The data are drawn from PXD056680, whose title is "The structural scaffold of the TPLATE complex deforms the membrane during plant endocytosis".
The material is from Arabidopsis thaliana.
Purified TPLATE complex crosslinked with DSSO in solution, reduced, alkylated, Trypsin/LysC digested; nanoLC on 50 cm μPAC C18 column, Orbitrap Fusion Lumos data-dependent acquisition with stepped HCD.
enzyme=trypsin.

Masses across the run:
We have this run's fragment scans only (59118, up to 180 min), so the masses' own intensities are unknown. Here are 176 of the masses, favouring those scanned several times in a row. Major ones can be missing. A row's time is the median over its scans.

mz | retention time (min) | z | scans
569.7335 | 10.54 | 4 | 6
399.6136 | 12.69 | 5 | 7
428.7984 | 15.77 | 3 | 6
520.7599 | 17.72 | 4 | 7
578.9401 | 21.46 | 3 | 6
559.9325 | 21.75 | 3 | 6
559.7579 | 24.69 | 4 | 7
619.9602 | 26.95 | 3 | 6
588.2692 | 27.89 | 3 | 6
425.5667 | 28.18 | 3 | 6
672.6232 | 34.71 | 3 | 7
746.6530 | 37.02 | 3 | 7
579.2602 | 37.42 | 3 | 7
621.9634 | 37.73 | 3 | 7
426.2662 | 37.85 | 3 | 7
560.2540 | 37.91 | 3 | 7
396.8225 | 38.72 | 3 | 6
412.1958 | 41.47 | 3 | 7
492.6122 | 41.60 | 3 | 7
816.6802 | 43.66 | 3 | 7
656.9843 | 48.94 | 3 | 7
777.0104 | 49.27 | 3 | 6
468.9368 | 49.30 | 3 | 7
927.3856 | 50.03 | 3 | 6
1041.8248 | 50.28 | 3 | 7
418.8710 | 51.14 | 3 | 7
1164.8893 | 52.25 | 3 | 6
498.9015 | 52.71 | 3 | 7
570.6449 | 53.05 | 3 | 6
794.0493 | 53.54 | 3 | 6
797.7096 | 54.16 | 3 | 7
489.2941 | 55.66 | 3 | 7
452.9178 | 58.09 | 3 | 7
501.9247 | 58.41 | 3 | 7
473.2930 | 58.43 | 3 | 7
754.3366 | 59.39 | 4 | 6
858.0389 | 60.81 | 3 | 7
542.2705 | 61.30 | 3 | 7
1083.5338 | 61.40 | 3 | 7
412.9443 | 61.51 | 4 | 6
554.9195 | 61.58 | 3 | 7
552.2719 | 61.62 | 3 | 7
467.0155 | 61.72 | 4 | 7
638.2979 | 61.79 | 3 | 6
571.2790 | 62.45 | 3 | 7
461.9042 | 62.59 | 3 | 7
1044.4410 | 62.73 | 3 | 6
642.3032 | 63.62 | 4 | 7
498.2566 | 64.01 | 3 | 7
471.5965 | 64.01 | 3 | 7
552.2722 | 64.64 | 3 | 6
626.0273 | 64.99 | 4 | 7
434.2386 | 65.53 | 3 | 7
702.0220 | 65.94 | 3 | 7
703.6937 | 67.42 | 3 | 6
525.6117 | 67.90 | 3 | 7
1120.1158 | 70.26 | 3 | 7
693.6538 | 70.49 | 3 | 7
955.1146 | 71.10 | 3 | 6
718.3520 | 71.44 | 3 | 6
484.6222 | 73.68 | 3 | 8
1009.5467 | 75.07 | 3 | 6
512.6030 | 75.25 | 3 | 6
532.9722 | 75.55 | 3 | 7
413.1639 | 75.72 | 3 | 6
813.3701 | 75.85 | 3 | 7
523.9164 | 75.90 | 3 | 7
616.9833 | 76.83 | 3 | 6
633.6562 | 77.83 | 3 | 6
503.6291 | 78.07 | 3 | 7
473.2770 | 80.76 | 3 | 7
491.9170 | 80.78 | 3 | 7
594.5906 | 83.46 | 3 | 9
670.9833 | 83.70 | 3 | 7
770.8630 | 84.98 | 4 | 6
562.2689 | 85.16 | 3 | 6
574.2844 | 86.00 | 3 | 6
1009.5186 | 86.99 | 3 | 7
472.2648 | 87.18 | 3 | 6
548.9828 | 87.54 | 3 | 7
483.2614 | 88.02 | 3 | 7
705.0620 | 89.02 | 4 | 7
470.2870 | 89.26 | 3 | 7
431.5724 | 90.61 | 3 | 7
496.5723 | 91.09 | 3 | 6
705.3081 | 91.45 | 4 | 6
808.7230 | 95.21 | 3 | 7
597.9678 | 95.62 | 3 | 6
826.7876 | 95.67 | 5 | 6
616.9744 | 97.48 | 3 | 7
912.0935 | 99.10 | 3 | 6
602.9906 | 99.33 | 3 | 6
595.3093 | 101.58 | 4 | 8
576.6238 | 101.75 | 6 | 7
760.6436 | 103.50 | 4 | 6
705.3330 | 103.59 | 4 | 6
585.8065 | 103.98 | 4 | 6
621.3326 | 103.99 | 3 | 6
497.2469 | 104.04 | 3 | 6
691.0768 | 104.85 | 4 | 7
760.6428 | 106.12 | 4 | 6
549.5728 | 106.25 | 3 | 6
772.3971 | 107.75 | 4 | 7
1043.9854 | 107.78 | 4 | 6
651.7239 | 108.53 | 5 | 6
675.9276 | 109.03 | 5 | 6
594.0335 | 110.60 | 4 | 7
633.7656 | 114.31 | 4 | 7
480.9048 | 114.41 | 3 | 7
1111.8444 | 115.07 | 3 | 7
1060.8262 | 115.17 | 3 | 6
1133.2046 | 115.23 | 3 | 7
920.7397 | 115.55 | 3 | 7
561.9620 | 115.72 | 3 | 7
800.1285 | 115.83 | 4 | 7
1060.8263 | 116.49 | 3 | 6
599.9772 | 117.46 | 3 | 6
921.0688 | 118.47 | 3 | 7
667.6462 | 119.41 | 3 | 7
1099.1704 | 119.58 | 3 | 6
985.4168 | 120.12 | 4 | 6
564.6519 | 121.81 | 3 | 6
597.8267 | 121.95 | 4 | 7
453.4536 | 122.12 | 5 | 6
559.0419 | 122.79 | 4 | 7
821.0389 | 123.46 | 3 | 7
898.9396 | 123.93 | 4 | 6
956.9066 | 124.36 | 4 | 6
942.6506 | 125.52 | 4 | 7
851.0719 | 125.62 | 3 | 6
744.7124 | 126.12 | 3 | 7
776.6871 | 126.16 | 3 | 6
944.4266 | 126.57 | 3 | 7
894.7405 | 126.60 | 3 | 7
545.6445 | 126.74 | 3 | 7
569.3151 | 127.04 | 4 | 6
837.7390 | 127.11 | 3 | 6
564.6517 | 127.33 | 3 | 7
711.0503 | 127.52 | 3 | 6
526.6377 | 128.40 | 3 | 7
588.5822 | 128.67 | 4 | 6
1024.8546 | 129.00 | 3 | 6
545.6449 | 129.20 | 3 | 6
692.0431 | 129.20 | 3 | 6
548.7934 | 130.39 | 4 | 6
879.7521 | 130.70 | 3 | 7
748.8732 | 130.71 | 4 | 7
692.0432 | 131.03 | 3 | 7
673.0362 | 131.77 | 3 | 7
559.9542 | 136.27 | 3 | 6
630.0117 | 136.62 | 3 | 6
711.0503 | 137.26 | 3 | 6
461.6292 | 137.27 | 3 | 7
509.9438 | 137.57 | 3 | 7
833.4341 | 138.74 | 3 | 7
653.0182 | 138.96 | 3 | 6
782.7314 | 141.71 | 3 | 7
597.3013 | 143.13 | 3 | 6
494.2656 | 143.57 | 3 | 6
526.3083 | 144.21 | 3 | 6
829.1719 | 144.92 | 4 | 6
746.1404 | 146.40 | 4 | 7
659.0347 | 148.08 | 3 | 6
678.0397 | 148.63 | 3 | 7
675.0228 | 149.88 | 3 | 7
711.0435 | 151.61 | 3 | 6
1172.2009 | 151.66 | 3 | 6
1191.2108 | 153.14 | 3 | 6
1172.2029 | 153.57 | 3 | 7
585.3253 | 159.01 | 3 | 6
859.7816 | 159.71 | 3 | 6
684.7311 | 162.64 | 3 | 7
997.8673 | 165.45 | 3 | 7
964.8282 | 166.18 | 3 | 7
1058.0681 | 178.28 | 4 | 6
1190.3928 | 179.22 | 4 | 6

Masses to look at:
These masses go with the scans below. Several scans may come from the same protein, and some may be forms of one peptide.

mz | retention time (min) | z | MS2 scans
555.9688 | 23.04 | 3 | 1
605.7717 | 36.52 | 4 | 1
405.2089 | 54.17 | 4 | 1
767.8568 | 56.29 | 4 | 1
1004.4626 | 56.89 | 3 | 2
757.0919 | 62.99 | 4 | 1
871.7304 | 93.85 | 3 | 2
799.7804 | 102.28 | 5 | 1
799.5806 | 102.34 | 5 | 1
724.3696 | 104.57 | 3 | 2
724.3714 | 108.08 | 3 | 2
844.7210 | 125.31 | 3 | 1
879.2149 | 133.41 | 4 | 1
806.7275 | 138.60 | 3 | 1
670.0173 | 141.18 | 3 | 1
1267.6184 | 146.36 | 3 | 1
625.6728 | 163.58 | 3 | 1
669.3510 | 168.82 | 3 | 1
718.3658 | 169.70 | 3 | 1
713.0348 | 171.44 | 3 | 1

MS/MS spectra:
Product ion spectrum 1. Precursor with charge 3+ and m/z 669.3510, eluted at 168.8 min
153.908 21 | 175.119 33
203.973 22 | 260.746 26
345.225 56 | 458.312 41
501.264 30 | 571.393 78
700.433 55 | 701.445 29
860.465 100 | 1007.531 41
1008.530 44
Fragment assignments:
175.119 → y1+
345.225 → y3+
458.312 → y4+
571.393 → y5+
700.433 → y6+
860.465 → y7+
1007.531 → y8+
1008.530 → y8+ isotope
Leading candidate: MAAQEILELFC(+57.02)ELIAVR [0.90]
Protein: Regulator of Vps4 activity in the MVB pathway protein (AN1_LOCUS3453, A0A654EF48)

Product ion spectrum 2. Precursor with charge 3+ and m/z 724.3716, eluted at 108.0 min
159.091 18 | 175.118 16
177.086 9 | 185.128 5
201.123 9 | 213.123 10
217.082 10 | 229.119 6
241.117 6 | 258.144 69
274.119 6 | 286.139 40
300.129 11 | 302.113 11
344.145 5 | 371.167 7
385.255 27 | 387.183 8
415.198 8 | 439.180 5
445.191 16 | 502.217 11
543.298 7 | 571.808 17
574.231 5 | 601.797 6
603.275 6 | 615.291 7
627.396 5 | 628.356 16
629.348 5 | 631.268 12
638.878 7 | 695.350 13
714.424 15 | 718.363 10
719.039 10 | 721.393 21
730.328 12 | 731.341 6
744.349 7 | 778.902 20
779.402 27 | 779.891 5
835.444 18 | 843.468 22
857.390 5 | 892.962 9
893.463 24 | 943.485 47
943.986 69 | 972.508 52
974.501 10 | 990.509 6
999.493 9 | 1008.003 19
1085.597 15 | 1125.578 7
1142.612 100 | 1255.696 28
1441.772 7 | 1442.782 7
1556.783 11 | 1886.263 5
Fragment assignments:
159.091 → immonium W
175.118 → y1+
201.123 → int. DI-CO
217.082 → int. TD
229.119 → int. DI
258.144 → a2+
274.119 → int. DW-CO
286.139 → b2+
302.113 → int. DW
344.145 → int. DID
385.255 → y3+
387.183 → b3+
415.198 → int. IDW
445.191 → int. TDID
502.217 → b4+
543.298 → y9++
571.808 → y10++
615.291 → b5+
627.396 → y5+
628.356 → y11++
714.424 → y6+
718.363 → precursor-H2O+++
721.393 → y12++
730.328 → b6+
778.902 → y13++
779.402 → y13++ isotope
835.444 → y14++
843.468 → y7+
892.962 → y15++
943.485 → y16++
943.986 → y16++ isotope
972.508 → y8+
999.493 → y17-NH3++
1008.003 → y17++
1085.597 → y9+
1125.578 → y10-NH3+
1142.612 → y10+
1255.696 → y11+
1441.772 → y12+
1442.782 → y12+ isotope
1556.783 → y13+
Leading candidate: (+57.02)-VETDIDWLGIEESNKPIR [0.70]; VE(+57.02)TDIDWLGIEESNKPIR [0.10]
Too few site-determining ions to place the modification firmly.
Protein: Protein PAL OF QUIRKY (POQ, Q9LF06), if the peptide is right

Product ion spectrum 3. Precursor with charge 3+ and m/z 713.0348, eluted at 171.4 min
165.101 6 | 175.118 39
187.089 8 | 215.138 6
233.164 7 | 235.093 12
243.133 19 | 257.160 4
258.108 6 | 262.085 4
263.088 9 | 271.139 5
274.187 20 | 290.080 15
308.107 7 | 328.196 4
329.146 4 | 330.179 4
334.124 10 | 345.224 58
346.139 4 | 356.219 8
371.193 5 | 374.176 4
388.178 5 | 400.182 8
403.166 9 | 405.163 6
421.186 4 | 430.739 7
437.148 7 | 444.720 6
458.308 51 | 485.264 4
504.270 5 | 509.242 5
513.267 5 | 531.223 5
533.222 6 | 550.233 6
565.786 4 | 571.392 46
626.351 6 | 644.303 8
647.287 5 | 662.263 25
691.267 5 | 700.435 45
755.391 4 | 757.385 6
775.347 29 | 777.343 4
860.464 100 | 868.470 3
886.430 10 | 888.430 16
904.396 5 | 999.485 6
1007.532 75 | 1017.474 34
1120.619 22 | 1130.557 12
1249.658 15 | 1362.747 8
Compared with scan 1, this peptide measures about 131.05 Da heavier. Shared peaks include scan 1's y1+, y3+, y4+, y5+, y6+, y7+ and y8+.
Fragment assignments:
175.118 → y1+
215.138 → int. EI-CO
235.093 → a2+
243.133 → int. EI
257.160 → y2-NH3+
258.108 → int. QE
262.085 → int. C(+57.02)E-CO
263.088 → b2+
271.139 → int. AAQ
274.187 → y2+
290.080 → int. C(+57.02)E
308.107 → int. FC(+57.02)
328.196 → y3-NH3+
329.146 → int. AQE
334.124 → b3+
345.224 → y3+
356.219 → int. EIL
371.193 → int. QEI
400.182 → int. AAQE
403.166 → int. C(+57.02)EL
405.163 → b4+
421.186 → int. LFC(+57.02)
430.739 → y7++
437.148 → int. FC(+57.02)E
458.308 → y4+
504.270 → y8++
533.222 → b5+
550.233 → int. ELFC(+57.02)
571.392 → y5+
662.263 → b6+
700.435 → y6+
775.347 → b7+
860.464 → y7+
888.430 → b8+
1007.532 → y8+
1017.474 → b9+
1120.619 → y9+
1130.557 → b10+
1249.658 → y10+
1362.747 → y11+
Leading candidate: MMAAQEILELFC(+57.02)ELIAVR [0.99]
Protein: Regulator of Vps4 activity in the MVB pathway protein (AN1_LOCUS3453, A0A654EF48)

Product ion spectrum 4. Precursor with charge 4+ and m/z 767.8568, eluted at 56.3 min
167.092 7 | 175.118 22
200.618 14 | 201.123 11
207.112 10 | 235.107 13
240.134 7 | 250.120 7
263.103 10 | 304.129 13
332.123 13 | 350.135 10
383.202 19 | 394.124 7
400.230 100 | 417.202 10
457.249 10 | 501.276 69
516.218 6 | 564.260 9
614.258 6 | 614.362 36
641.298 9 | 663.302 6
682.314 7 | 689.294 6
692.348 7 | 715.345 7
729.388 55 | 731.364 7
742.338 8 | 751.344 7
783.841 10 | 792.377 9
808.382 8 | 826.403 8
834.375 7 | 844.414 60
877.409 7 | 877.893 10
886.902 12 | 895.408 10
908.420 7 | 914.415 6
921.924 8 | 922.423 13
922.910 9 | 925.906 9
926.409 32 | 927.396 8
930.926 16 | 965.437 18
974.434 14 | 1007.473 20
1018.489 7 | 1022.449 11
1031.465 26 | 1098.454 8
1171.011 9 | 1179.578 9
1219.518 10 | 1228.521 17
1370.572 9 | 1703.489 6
Fragment assignments:
175.118 → y1+
200.618 → y3++
201.123 → int. SL
207.112 → a2+
235.107 → b2+
263.103 → int. FD
304.129 → b3-H2O+
383.202 → y3-NH3+
394.124 → int. YDD
400.230 → y3+
501.276 → y4+
564.260 → b5+
614.362 → y5+
729.388 → y6+
742.338 → b19+++
808.382 → b13++
826.403 → y7-H2O+
844.414 → y7+
886.902 → b15-NH3++
895.408 → b15++
921.924 → b16-H2O++
922.423 → b16-NH3++
930.926 → b16++
965.437 → b25+++
974.434 → b17++
1007.473 → y8+
1022.449 → b18-H2O++
1031.465 → b18++
1219.518 → b21-NH3++
Leading candidate: FSSLEKPQFDH(+57.02)QNSSASNYDDLTPQR [0.65]
Protein: Regulator of Vps4 activity in the MVB pathway protein (AN1_LOCUS3453, A0A654EF48), if the peptide is right

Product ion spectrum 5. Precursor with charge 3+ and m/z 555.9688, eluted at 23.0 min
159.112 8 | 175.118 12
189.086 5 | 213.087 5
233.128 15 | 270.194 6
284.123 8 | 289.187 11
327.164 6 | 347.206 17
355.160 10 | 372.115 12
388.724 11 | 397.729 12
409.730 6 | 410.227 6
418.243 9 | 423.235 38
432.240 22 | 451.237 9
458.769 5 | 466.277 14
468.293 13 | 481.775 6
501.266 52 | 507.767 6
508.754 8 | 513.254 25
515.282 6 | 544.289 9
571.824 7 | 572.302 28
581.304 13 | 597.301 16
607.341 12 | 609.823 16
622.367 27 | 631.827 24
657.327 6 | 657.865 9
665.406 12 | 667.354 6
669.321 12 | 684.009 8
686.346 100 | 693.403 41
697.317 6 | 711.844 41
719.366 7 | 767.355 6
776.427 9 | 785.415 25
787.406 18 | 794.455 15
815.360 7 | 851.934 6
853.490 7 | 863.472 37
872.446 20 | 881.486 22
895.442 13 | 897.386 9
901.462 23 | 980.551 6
Fragment assignments:
175.118 → b3-H2O++
189.086 → int. TS
213.087 → int. PD
270.194 → b2+
284.123 → int. APD
289.187 → y3+
327.164 → int. TPGA
347.206 → b7++
355.160 → int. APDA
388.724 → b8-H2O++
397.729 → b8++
432.240 → b9-H2O++
468.293 → b4+
481.775 → b10-H2O++
501.266 → y5+
572.302 → y6+
622.367 → b6+
665.406 → a7+
669.321 → y7-NH3+
686.346 → y7+
693.403 → b7+
785.415 → y8+
794.455 → b8+
853.490 → a9+
863.472 → b9-H2O+
872.446 → y9+
881.486 → b9+
980.551 → b10+
Leading candidate: LRPTPGATSVNAPDAAK [0.99]
Protein: Regulator of Vps4 activity in the MVB pathway protein (AN1_LOCUS3453, A0A654EF48)

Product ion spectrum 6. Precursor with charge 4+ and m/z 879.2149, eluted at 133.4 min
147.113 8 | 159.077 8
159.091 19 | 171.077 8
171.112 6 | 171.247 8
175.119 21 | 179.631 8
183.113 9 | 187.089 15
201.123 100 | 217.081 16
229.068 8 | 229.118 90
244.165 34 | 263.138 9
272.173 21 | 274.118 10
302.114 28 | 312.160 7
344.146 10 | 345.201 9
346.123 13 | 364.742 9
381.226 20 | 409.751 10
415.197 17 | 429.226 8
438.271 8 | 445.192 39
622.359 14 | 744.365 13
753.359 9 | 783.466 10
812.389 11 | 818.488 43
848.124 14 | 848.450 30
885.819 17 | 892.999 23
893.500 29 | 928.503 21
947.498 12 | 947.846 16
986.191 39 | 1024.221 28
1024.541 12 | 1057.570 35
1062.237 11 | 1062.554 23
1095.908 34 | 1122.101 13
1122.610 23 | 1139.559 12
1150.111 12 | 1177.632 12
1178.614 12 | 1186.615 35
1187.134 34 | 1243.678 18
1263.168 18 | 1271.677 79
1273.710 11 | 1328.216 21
Fragment assignments:
147.113 → y1+
159.091 → immonium W
171.112 → int. LG
201.123 → a2+
217.081 → int. TD
229.118 → b2+
244.165 → y2+
274.118 → int. DW-CO
302.114 → int. DW
312.160 → b3-H2O+
344.146 → int. DID
346.123 → int. ETD
381.226 → y3+
409.751 → y7++
415.197 → int. IDW
438.271 → int. QPVL
445.192 → b4+
622.359 → y5+
818.488 → y7+
848.124 → y22+++
885.819 → y23+++
892.999 → y15++
893.500 → y15++ isotope
947.846 → y24+++
986.191 → y25+++
1057.570 → y18++
1062.237 → y27+++
1095.908 → y28+++
1122.101 → y19++
1122.610 → y19++ isotope
1177.632 → y20-H2O++
1186.615 → y20++
1263.168 → y22-NH3++
1271.677 → y22++
1328.216 → y23++
Leading candidate: VETDIDWLGIEESNKPIREELTQPVLQHPK [0.99]
Protein: Protein PAL OF QUIRKY (POQ, Q9LF06)

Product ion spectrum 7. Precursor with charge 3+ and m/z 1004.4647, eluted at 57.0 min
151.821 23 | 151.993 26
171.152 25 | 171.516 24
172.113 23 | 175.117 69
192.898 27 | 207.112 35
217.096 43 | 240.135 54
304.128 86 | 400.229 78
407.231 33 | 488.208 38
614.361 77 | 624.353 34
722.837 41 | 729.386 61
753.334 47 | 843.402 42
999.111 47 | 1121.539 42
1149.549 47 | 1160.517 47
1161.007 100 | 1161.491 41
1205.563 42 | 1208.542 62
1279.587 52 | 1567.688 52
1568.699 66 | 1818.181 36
Fragment assignments:
175.117 → y1+
207.112 → a2+
217.096 → b2-H2O+
304.128 → b3-H2O+
400.229 → y3+
614.361 → y5+
722.837 → b12++
729.386 → y6+
753.334 → int. PQFDHQ
1121.539 → y9+
1160.517 → y20++
1208.542 → y10+
1279.587 → y11+
1567.688 → y14+
1568.699 → y14+ isotope
Leading candidate: FSSLEKPQFDHQNSSASNYDDLTPQR [0.90]
Protein: Regulator of Vps4 activity in the MVB pathway protein (AN1_LOCUS3453, A0A654EF48)

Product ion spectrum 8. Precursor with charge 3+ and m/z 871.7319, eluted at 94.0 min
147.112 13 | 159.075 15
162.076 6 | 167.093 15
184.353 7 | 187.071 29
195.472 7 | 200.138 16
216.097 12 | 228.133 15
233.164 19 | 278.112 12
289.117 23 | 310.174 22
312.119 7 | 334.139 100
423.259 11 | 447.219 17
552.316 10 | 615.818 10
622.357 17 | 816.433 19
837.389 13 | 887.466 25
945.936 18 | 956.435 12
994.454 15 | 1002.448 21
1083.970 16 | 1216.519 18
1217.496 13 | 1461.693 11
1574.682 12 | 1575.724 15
Fragment assignments:
147.112 → y1+
159.075 → a2+
187.071 → b2+
216.097 → int. NT
278.112 → int. YN
310.174 → y2+
334.139 → b3+
423.259 → y3+
447.219 → b4+
622.357 → y5+
816.433 → y6+
837.389 → y14++
887.466 → y7+
1002.448 → y17++
1083.970 → y18++
Leading candidate: DAFIYNTDVDDDNDIAH(+57.02)AQIYK [0.90]
Protein: Protein PAL OF QUIRKY (POQ, Q9LF06)

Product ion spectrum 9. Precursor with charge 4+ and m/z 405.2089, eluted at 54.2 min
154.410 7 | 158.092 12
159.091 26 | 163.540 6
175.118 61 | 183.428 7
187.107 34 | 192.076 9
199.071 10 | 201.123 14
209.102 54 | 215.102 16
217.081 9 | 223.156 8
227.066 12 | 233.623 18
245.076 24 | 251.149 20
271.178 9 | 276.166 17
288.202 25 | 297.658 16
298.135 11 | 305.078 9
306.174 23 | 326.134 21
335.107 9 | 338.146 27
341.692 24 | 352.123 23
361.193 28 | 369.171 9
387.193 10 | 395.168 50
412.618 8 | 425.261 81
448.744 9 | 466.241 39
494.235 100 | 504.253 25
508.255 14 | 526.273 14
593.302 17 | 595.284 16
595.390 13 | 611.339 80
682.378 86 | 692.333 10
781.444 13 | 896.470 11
Fragment assignments:
158.092 → y1-NH3+
159.091 → immonium W
175.118 → y1+
187.107 → int. DV-CO
209.102 → b2+
215.102 → int. DV
217.081 → int. ED-CO
223.156 → int. HL-CO
227.066 → int. ED-H2O
245.076 → int. ED
251.149 → int. HL
271.178 → y2-NH3+
288.202 → y2+
297.658 → y4-NH3++
306.174 → y4++
338.146 → b3+
341.692 → y5++
395.168 → b4+
425.261 → y3+
448.744 → y7++
466.241 → a5+
494.235 → b5+
504.253 → y8-H2O++
593.302 → b6+
611.339 → y4+
682.378 → y5+
781.444 → y6+
896.470 → y7+
Leading candidate: AHEGVVEDVAWHLR [0.99]
Protein: Histone-binding protein MSI1 (MSI1, O22467)

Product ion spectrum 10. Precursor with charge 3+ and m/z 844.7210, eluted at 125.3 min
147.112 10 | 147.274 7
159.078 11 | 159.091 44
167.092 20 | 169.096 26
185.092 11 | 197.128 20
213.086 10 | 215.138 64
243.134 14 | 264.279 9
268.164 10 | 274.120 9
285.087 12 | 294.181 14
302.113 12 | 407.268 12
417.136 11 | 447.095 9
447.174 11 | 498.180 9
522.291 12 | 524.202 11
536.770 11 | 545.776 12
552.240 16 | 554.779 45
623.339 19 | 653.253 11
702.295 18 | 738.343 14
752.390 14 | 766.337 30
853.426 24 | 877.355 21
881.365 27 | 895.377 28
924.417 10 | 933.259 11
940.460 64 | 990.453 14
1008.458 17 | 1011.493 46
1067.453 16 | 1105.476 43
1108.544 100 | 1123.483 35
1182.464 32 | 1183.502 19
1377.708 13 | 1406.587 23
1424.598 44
Fragment assignments:
147.112 → y1+
159.078 → int. AS
159.091 → immonium W
169.096 → int. PA
185.092 → int. DP-CO
213.086 → int. DP
215.138 → a2+
243.134 → b2+
274.120 → int. DW-CO
294.181 → y2+
302.113 → int. DW
407.268 → y3+
417.136 → int. DWD
447.174 → int. TETD
522.291 → y4+
545.776 → y10-H2O++
552.240 → int. H(+57.02)ELD
554.779 → y10++
623.339 → y5+
738.343 → a6+
752.390 → y6+
766.337 → b6+
853.426 → y7+
877.355 → b7-H2O+
895.377 → b7+
940.460 → y8+
990.453 → b8-H2O+
1008.458 → b8+
1011.493 → y9+
1105.476 → b9-H2O+
1108.544 → y10+
1123.483 → b9+
1406.587 → b11-H2O+
1424.598 → b11+
Leading candidate: EIAEEH(+57.02)ELDWDPASTETDLFK [0.50]; EIAEE(+57.02)HELDWDPASTETDLFK [0.10]; EIAE(+57.02)EHELDWDPASTETDLFK [0.10]
Too few site-determining ions to place the modification firmly.
Protein: Regulator of Vps4 activity in the MVB pathway protein (AN1_LOCUS3453, A0A654EF48), if the peptide is right

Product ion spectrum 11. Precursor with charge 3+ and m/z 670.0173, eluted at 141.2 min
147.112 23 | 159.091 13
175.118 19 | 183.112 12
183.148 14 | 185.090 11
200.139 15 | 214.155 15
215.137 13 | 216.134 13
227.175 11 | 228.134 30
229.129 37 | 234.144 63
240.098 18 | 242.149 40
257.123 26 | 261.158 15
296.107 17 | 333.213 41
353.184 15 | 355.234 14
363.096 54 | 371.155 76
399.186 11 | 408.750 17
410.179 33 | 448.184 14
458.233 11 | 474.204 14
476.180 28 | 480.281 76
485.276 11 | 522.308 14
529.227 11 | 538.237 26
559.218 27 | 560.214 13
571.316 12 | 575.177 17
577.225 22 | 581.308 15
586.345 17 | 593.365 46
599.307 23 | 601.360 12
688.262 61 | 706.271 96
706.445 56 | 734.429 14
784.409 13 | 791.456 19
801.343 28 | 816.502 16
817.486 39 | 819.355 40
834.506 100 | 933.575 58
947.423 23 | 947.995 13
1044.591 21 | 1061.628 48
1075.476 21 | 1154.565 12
Fragment assignments:
147.112 → y1+
200.139 → int. QV-CO
214.155 → int. LQ-CO
215.137 → int. LT
216.134 → y2-H2O+
227.175 → int. IL
228.134 → int. QV
229.129 → int. QQ-CO
234.144 → y2+
242.149 → int. LQ
257.123 → int. QQ
261.158 → int. LF
333.213 → y3+
355.234 → int. QIL
363.096 → b3+
408.750 → y7-H2O++
448.184 → a4+
476.180 → b4+
480.281 → y4+
522.308 → y9-H2O++
559.218 → b5-H2O+
577.225 → b5+
586.345 → y10-H2O++
593.365 → y5+
688.262 → b6-H2O+
706.271 → b6+
706.445 → y6+
801.343 → b7-H2O+
816.502 → y7-H2O+
817.486 → y7-NH3+
819.355 → b7+
834.506 → y7+
933.575 → y8+
1061.628 → y9+
1075.476 → b9+
Leading candidate: C(+57.02)SDLTELQQVQILFVSK [0.99]
Protein: Regulator of Vps4 activity in the MVB pathway protein (AN1_LOCUS3453, A0A654EF48)

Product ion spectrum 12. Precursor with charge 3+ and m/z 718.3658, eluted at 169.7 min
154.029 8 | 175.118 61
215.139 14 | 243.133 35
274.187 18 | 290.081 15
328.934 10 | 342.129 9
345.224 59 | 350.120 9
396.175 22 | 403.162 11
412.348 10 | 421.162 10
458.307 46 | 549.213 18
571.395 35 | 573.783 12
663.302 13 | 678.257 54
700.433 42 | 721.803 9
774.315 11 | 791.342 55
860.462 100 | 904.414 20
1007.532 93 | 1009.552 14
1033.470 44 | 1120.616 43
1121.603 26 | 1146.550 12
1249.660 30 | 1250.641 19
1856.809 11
Against scan 3, the neutral mass is about 15.99 Da heavier. Shared peaks include that scan's y3+, y4+, y5+, y6+, y7+, y8+, y9+ and y10+. Moved by the same mass: that scan's b3+ to 350.120, b5+ to 549.213, b6+ to 678.257, b7+ to 791.342, b9+ to 1033.470.
Fragment assignments:
175.118 → y1+
215.139 → int. EI-CO
243.133 → int. EI
274.187 → y2+
290.081 → int. C(+57.02)E
345.224 → y3+
350.120 → b3+
403.162 → int. C(+57.02)EL
458.307 → y4+
549.213 → b5+
571.395 → y5+
678.257 → b6+
700.433 → y6+
774.315 → b7-NH3+
791.342 → b7+
860.462 → y7+
1007.532 → y8+
1033.470 → b9+
1120.616 → y9+
1146.550 → b10+
1249.660 → y10+
Leading candidate: M(+15.99)MAAQEILELFC(+57.02)ELIAVR [0.75]; MM(+15.99)AAQEILELFC(+57.02)ELIAVR [0.20]
Too few site-determining ions to place the modification firmly.
Protein: Regulator of Vps4 activity in the MVB pathway protein (AN1_LOCUS3453, A0A654EF48)

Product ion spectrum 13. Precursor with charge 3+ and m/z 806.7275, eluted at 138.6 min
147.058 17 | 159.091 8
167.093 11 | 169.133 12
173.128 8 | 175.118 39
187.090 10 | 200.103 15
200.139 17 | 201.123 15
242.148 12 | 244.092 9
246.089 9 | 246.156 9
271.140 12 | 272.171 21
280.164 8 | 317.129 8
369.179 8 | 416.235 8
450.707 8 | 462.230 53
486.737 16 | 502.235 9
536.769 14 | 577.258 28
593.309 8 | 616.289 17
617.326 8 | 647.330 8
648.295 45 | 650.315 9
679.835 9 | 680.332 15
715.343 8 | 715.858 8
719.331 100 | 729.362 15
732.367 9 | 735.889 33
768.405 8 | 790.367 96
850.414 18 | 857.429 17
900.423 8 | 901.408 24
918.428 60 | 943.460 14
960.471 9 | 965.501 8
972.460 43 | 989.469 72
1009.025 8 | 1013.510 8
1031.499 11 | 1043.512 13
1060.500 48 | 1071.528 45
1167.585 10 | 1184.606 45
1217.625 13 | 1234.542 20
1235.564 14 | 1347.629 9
Fragment assignments: no assignments
Leading candidate: no confident match

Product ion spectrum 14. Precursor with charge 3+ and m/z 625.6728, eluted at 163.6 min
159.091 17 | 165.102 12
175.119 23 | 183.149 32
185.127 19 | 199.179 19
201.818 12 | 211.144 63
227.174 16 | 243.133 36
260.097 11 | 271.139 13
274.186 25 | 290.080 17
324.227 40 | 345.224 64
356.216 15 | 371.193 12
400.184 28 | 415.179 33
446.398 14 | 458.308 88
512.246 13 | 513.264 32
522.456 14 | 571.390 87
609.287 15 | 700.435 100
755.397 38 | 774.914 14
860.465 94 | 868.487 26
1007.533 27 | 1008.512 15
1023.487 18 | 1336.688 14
Compared with scan 1, the neutral mass is about 131.03 Da lighter. Shared peaks include scan 1's y1+, y3+, y4+, y5+, y6+, y7+ and y8+.
Fragment assignments:
175.119 → y1+
185.127 → int. IA
199.179 → int. IL-CO
227.174 → int. IL
243.133 → int. EI
271.139 → b3+
274.186 → y2+
290.080 → int. C(+57.02)E
345.224 → y3+
356.216 → int. EIL
371.193 → int. QEI
400.184 → b4+
458.308 → y4+
513.264 → b5+
571.390 → y5+
700.435 → y6+
755.397 → b7+
860.465 → y7+
868.487 → b8+
1007.533 → y8+
Leading candidate: AAQEILELFC(+57.02)ELIAVR [0.99]
Protein: Regulator of Vps4 activity in the MVB pathway protein (AN1_LOCUS3453, A0A654EF48)

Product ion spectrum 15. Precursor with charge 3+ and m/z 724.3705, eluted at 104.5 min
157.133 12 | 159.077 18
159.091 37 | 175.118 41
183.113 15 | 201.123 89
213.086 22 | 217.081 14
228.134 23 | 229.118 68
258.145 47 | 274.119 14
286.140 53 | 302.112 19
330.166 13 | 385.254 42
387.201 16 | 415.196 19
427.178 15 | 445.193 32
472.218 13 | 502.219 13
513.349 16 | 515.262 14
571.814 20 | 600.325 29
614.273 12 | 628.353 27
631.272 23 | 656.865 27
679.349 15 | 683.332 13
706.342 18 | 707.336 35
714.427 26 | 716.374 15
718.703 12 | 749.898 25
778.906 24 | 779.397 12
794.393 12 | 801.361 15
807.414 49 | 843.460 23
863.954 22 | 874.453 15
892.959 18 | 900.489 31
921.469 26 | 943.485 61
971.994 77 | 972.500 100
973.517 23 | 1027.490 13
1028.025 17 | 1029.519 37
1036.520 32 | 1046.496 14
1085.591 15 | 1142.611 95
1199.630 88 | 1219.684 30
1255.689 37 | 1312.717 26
Fragment assignments:
159.091 → immonium W
175.118 → y1+
201.123 → a2+
217.081 → int. TD
229.118 → b2+
274.119 → int. DW-CO
302.112 → int. DW
330.166 → b3+
385.254 → y3+
415.196 → int. IDW
427.178 → b4-H2O+
445.193 → b4+
472.218 → int. DWLG
513.349 → y4+
515.262 → y8++
571.814 → y9++
600.325 → y10++
656.865 → y11++
714.427 → y6+
718.703 → precursor-NH3+++
749.898 → y12++
807.414 → y13++
863.954 → y14++
900.489 → y7+
921.469 → y15++
971.994 → y16++
972.500 → y16++ isotope
1029.519 → y8+
1036.520 → y17++
1142.611 → y9+
1199.630 → y10+
1312.717 → y11+
Leading candidate: VETDIDWLGIEE(+57.02)SNKPIR [0.45]; VETDIDWLGIE(+57.02)ESNKPIR [0.30]
Too few site-determining ions to place the modification firmly.
Protein: Protein PAL OF QUIRKY (POQ, Q9LF06), if the peptide is right

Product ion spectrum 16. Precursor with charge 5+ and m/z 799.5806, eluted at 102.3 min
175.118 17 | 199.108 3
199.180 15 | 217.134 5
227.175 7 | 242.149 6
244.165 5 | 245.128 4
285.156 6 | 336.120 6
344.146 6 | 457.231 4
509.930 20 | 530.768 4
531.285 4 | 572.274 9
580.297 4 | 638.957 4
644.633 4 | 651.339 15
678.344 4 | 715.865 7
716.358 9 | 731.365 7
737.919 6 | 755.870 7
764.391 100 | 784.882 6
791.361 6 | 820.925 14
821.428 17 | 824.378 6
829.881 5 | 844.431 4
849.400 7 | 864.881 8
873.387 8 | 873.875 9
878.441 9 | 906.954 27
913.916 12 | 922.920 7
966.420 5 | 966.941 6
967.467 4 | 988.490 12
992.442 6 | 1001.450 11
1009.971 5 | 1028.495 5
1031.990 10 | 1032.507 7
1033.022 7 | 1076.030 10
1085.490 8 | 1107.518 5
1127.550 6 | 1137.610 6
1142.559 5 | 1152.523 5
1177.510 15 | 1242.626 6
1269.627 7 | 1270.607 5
Fragment assignments:
175.118 → y1+
217.134 → a2+
242.149 → int. LQ
245.128 → b2+
336.120 → int. YGD
509.930 → y13+++
530.768 → y9++
644.633 → b17+++
651.339 → y11++
678.344 → y6+
715.865 → y12++
755.870 → y13-NH3++
764.391 → y13++
820.925 → y14++
821.428 → y14++ isotope
829.881 → b14++
864.881 → b15-NH3++
873.387 → b15++
878.441 → y15++
906.954 → y16++
913.916 → b16-H2O++
922.920 → b16++
966.420 → b17++
988.490 → y17++
1001.450 → b18-NH3++
1009.971 → b18++
1031.990 → y18++
1177.510 → b21++
Leading candidate: FPSMNKPQFDHQNSSVSSYGDLPELQRPETSSLDR [0.90]
Protein: Regulator of Vps4 activity in the MVB pathway protein (AN1_LOCUS3453, A0A654EF48)

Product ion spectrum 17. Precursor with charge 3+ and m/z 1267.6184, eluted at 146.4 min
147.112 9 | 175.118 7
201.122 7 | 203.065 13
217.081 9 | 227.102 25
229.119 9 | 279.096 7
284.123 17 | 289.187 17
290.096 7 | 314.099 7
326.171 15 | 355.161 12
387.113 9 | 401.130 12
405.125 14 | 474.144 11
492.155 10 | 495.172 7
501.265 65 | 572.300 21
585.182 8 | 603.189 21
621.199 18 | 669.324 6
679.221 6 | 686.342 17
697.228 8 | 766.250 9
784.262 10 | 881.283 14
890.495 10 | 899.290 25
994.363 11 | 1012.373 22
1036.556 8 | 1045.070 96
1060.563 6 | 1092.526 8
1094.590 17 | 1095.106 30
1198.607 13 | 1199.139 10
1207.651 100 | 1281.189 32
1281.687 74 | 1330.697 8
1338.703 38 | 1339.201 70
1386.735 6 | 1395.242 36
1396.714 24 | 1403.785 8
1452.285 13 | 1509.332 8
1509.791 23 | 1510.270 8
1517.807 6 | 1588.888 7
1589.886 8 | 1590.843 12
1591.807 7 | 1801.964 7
Against scan 5, the neutral mass is about 2134.95 Da heavier. The peaks in common include that scan's y3+, y5+, y6+ and y7+.
Fragment assignments:
147.112 → y1+
201.122 → y2-NH3+
203.065 → b2+
217.081 → int. SE
227.102 → int. PE
229.119 → int. DI
279.096 → int. YD
284.123 → int. APD
289.187 → y3+
290.096 → b3+
326.171 → int. PEV
355.161 → int. APDA
387.113 → b4-H2O+
405.125 → b4+
474.144 → b5-H2O+
492.155 → b5+
495.172 → int. DSEY
501.265 → y5+
572.300 → y6+
603.189 → b6-H2O+
621.199 → b6+
669.324 → y7-NH3+
686.342 → y7+
766.250 → b7-H2O+
784.262 → b7+
881.283 → b8-H2O+
899.290 → b8+
994.363 → b9-H2O+
1012.373 → b9+
1036.556 → y21-NH3++
1045.070 → y21++
1094.590 → y22++
1198.607 → y13+
1199.139 → y24-NH3++
1207.651 → y24++
1281.189 → y25++
1281.687 → y25++ isotope
1338.703 → y26++
1339.201 → y26++ isotope
1386.735 → y27-NH3++
1395.242 → y27++
1396.714 → y15+
1590.843 → y30++
Leading candidate: SDSDSEYDILDFPEVPNVLLRPTPGATSVNAPDAAK [0.99]
Protein: Regulator of Vps4 activity in the MVB pathway protein (AN1_LOCUS3453, A0A654EF48)

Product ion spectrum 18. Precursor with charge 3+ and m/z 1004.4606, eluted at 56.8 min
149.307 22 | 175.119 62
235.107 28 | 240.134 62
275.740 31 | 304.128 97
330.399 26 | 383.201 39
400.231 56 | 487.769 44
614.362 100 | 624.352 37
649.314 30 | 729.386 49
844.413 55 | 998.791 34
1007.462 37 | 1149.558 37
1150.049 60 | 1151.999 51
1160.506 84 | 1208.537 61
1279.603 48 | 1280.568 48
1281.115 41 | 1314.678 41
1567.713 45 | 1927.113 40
Same precursor as scan 7 and at about the same time. Shared peaks include that scan's y1+, y3+, y5+, y6+, y10+, y11+, y14+ and y20++.
Fragment assignments:
175.119 → y1+
235.107 → b2+
304.128 → b3-H2O+
383.201 → y3-NH3+
400.231 → y3+
614.362 → y5+
729.386 → y6+
844.413 → y7+
998.791 → precursor-NH3+++
1007.462 → y8+
1151.999 → y20-NH3++
1160.506 → y20++
1208.537 → y10+
1279.603 → y11+
1280.568 → y22-NH3++
1567.713 → y14+
Leading candidate: FSSLEKPQFDHQNSSASNYDDLTPQR [0.90]
Protein: Regulator of Vps4 activity in the MVB pathway protein (AN1_LOCUS3453, A0A654EF48)

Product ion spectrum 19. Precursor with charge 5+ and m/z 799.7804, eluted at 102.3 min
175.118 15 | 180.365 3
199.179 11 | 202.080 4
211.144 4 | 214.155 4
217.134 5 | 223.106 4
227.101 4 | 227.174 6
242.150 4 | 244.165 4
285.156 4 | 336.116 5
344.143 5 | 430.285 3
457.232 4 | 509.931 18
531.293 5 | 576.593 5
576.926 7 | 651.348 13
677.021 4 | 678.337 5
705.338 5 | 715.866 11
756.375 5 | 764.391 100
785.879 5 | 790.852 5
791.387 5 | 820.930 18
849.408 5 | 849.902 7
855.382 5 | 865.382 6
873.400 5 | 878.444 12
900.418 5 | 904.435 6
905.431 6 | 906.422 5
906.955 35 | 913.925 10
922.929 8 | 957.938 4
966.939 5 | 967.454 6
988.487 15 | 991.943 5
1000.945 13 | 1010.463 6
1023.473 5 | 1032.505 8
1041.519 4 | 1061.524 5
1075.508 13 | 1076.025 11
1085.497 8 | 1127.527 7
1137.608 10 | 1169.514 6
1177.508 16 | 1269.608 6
Fragment assignments:
175.118 → y1+
202.080 → int. NS
211.144 → int. LP
214.155 → int. LQ-CO
217.134 → a2+
227.101 → int. PE
242.150 → int. LQ
336.116 → int. YGD
509.931 → y13+++
651.348 → y11++
678.337 → y6+
705.338 → b6+
715.866 → y12++
764.391 → y13++
820.930 → y14++
855.382 → b23+++
873.400 → b15++
878.444 → y15++
904.435 → y8+
905.431 → y8+ isotope
906.955 → y16++
913.925 → b16-H2O++
922.929 → b16++
957.938 → b17-NH3++
988.487 → y17++
1000.945 → b18-H2O++
1075.508 → y19++
1177.508 → b21++
Leading candidate: FPSMNKPQFDHQNSSVSSYGDLPELQRPETSSLDR via the M+1 peak [0.90]
Protein: Regulator of Vps4 activity in the MVB pathway protein (AN1_LOCUS3453, A0A654EF48)

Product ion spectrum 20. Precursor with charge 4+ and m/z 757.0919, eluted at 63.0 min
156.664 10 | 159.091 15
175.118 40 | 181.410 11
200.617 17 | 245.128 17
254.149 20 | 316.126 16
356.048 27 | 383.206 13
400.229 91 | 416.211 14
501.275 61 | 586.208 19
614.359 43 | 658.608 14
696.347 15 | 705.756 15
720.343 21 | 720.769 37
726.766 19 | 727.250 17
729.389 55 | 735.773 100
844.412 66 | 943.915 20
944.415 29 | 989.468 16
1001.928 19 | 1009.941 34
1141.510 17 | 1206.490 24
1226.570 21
Fragment assignments:
175.118 → y1+
200.617 → y3++
245.128 → b2+
383.206 → y3-NH3+
400.229 → y3+
501.275 → y4+
614.359 → y5+
720.343 → b6+
729.389 → y6+
844.412 → y7+
943.915 → b17-H2O++
944.415 → b17-H2O++ isotope
989.468 → y8-H2O+
1009.941 → b18++
1206.490 → b21++
Leading candidate: FPSMEKPQFDHQNSSGSNYDDLTPQR [0.90]
Protein: Regulator of Vps4 activity in the MVB pathway protein (AN1_LOCUS3453, A0A654EF48)

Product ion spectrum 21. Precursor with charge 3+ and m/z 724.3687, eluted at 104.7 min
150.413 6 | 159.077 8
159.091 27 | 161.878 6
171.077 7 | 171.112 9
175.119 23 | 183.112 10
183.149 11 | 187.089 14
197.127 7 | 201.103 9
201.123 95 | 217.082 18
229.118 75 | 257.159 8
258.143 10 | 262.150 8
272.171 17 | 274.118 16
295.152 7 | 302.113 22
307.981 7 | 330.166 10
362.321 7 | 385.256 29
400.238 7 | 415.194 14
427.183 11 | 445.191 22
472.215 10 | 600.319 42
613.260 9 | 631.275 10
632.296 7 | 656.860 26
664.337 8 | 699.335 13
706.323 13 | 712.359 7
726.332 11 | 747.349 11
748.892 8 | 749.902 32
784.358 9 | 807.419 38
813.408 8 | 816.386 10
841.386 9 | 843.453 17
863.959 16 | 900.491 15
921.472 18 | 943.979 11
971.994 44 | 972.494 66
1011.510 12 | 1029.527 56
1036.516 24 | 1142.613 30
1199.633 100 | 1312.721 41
Fragment assignments:
159.091 → immonium W
171.112 → int. LG
175.119 → y1+
201.123 → a2+
217.082 → int. TD
229.118 → b2+
274.118 → int. DW-CO
302.113 → int. DW
330.166 → b3+
385.256 → y3+
415.194 → int. IDW
427.183 → b4-H2O+
445.191 → b4+
472.215 → int. DWLG
600.319 → y10++
656.860 → y11++
749.902 → y12++
807.419 → y13++
863.959 → y14++
900.491 → y7+
921.472 → y15++
971.994 → y16++
972.494 → y16++ isotope
1029.527 → y8+
1036.516 → y17++
1142.613 → y9+
1199.633 → y10+
1312.721 → y11+
Leading candidate: VETDIDWLGIEE(+57.02)SNKPIR [0.40]; VETDIDWLGIEESNK(+57.02)PIR [0.15]; VETDIDWLGIE(+57.02)ESNKPIR [0.15]
Too few site-determining ions to place the modification firmly.
Protein: Protein PAL OF QUIRKY (POQ, Q9LF06), if the peptide is right

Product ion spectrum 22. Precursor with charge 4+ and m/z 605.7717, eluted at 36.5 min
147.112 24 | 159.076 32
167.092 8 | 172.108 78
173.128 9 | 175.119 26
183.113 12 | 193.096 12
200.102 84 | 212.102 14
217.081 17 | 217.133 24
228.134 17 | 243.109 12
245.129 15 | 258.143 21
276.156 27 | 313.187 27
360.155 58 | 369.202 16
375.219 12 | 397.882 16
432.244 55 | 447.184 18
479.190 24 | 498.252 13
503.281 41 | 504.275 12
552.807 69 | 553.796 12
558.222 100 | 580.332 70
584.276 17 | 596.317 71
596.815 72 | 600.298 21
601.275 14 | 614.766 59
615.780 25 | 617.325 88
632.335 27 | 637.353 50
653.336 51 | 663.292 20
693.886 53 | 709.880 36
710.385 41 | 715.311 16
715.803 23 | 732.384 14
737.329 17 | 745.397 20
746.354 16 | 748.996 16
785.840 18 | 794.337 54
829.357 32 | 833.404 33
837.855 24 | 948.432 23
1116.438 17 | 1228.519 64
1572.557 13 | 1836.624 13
Fragment assignments:
147.112 → y1+
159.076 → b2+
228.134 → int. AGV
243.109 → int. NAG
258.143 → y2-H2O+
276.156 → y2+
360.155 → int. PFD
375.219 → y3+
432.244 → y4+
447.184 → int. PFDS
503.281 → y5+
558.222 → b10++
600.298 → y6-NH3+
601.275 → precursor-H2O++++
614.766 → b11++
617.325 → y6+
663.292 → b12++
794.337 → b14++
833.404 → y8+
837.855 → b15++
948.432 → y9+
1228.519 → b11+
Leading candidate: SASYEHTSHDLPFDSENAGVEK [0.99]
Protein: Regulator of Vps4 activity in the MVB pathway protein (AN1_LOCUS3453, A0A654EF48)

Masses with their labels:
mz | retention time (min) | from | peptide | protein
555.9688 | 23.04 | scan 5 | LRPTPGATSVNAPDAAK | Regulator of Vps4 activity in the MVB pathway protein (A0A654EF48)
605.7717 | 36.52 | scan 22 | SASYEHTSHDLPFDSENAGVEK | Regulator of Vps4 activity in the MVB pathway protein (A0A654EF48)
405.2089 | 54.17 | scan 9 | AHEGVVEDVAWHLR | MSI1
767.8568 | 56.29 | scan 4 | FSSLEKPQFDH(+57.02)QNSSASNYDDLTPQR (uncertain) | Regulator of Vps4 activity in the MVB pathway protein (A0A654EF48), if the peptide is right
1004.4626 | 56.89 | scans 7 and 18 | FSSLEKPQFDHQNSSASNYDDLTPQR | Regulator of Vps4 activity in the MVB pathway protein (A0A654EF48)
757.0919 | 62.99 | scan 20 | FPSMEKPQFDHQNSSGSNYDDLTPQR | Regulator of Vps4 activity in the MVB pathway protein (A0A654EF48)
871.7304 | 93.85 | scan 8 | DAFIYNTDVDDDNDIAH(+57.02)AQIYK | POQ
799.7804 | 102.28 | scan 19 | FPSMNKPQFDHQNSSVSSYGDLPELQRPETSSLDR via the M+1 peak | Regulator of Vps4 activity in the MVB pathway protein (A0A654EF48)
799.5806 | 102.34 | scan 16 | FPSMNKPQFDHQNSSVSSYGDLPELQRPETSSLDR | Regulator of Vps4 activity in the MVB pathway protein (A0A654EF48)
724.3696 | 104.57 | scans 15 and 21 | VETDIDWLGIEE(+57.02)SNKPIR (only a guess) | POQ, if the peptide is right
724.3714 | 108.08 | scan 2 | (+57.02)-VETDIDWLGIEESNKPIR (uncertain) | POQ, if the peptide is right
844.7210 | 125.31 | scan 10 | EIAEEH(+57.02)ELDWDPASTETDLFK (uncertain) | Regulator of Vps4 activity in the MVB pathway protein (A0A654EF48), if the peptide is right
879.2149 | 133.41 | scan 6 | VETDIDWLGIEESNKPIREELTQPVLQHPK | POQ
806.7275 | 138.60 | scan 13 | unlabelled | -
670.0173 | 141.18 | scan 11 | C(+57.02)SDLTELQQVQILFVSK | Regulator of Vps4 activity in the MVB pathway protein (A0A654EF48)
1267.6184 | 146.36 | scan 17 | SDSDSEYDILDFPEVPNVLLRPTPGATSVNAPDAAK | Regulator of Vps4 activity in the MVB pathway protein (A0A654EF48)
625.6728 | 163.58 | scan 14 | AAQEILELFC(+57.02)ELIAVR | Regulator of Vps4 activity in the MVB pathway protein (A0A654EF48)
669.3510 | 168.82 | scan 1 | MAAQEILELFC(+57.02)ELIAVR | Regulator of Vps4 activity in the MVB pathway protein (A0A654EF48)
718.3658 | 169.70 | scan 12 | M(+15.99)MAAQEILELFC(+57.02)ELIAVR (site uncertain) | Regulator of Vps4 activity in the MVB pathway protein (A0A654EF48)
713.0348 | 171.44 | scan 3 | MMAAQEILELFC(+57.02)ELIAVR | Regulator of Vps4 activity in the MVB pathway protein (A0A654EF48)

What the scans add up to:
- Scans 1, 3, 5, 7, 11, 12, 14, 16, 17, 18, 19, 20 and 22: 10 peptides of Regulator of Vps4 activity in the MVB pathway protein (AN1_LOCUS3453, A0A654EF48). These scans cover residues 71-88, 116-132, 234-291 and 482-568 of its 619 residues. Scans 4 and 10 may belong here too.
- Scans 6 and 8: 2 peptides of Protein PAL OF QUIRKY (POQ, Q9LF06). These scans cover residues 158-187 and 443-464 of its 476 residues. Scans 2, 15 and 21 may belong here too.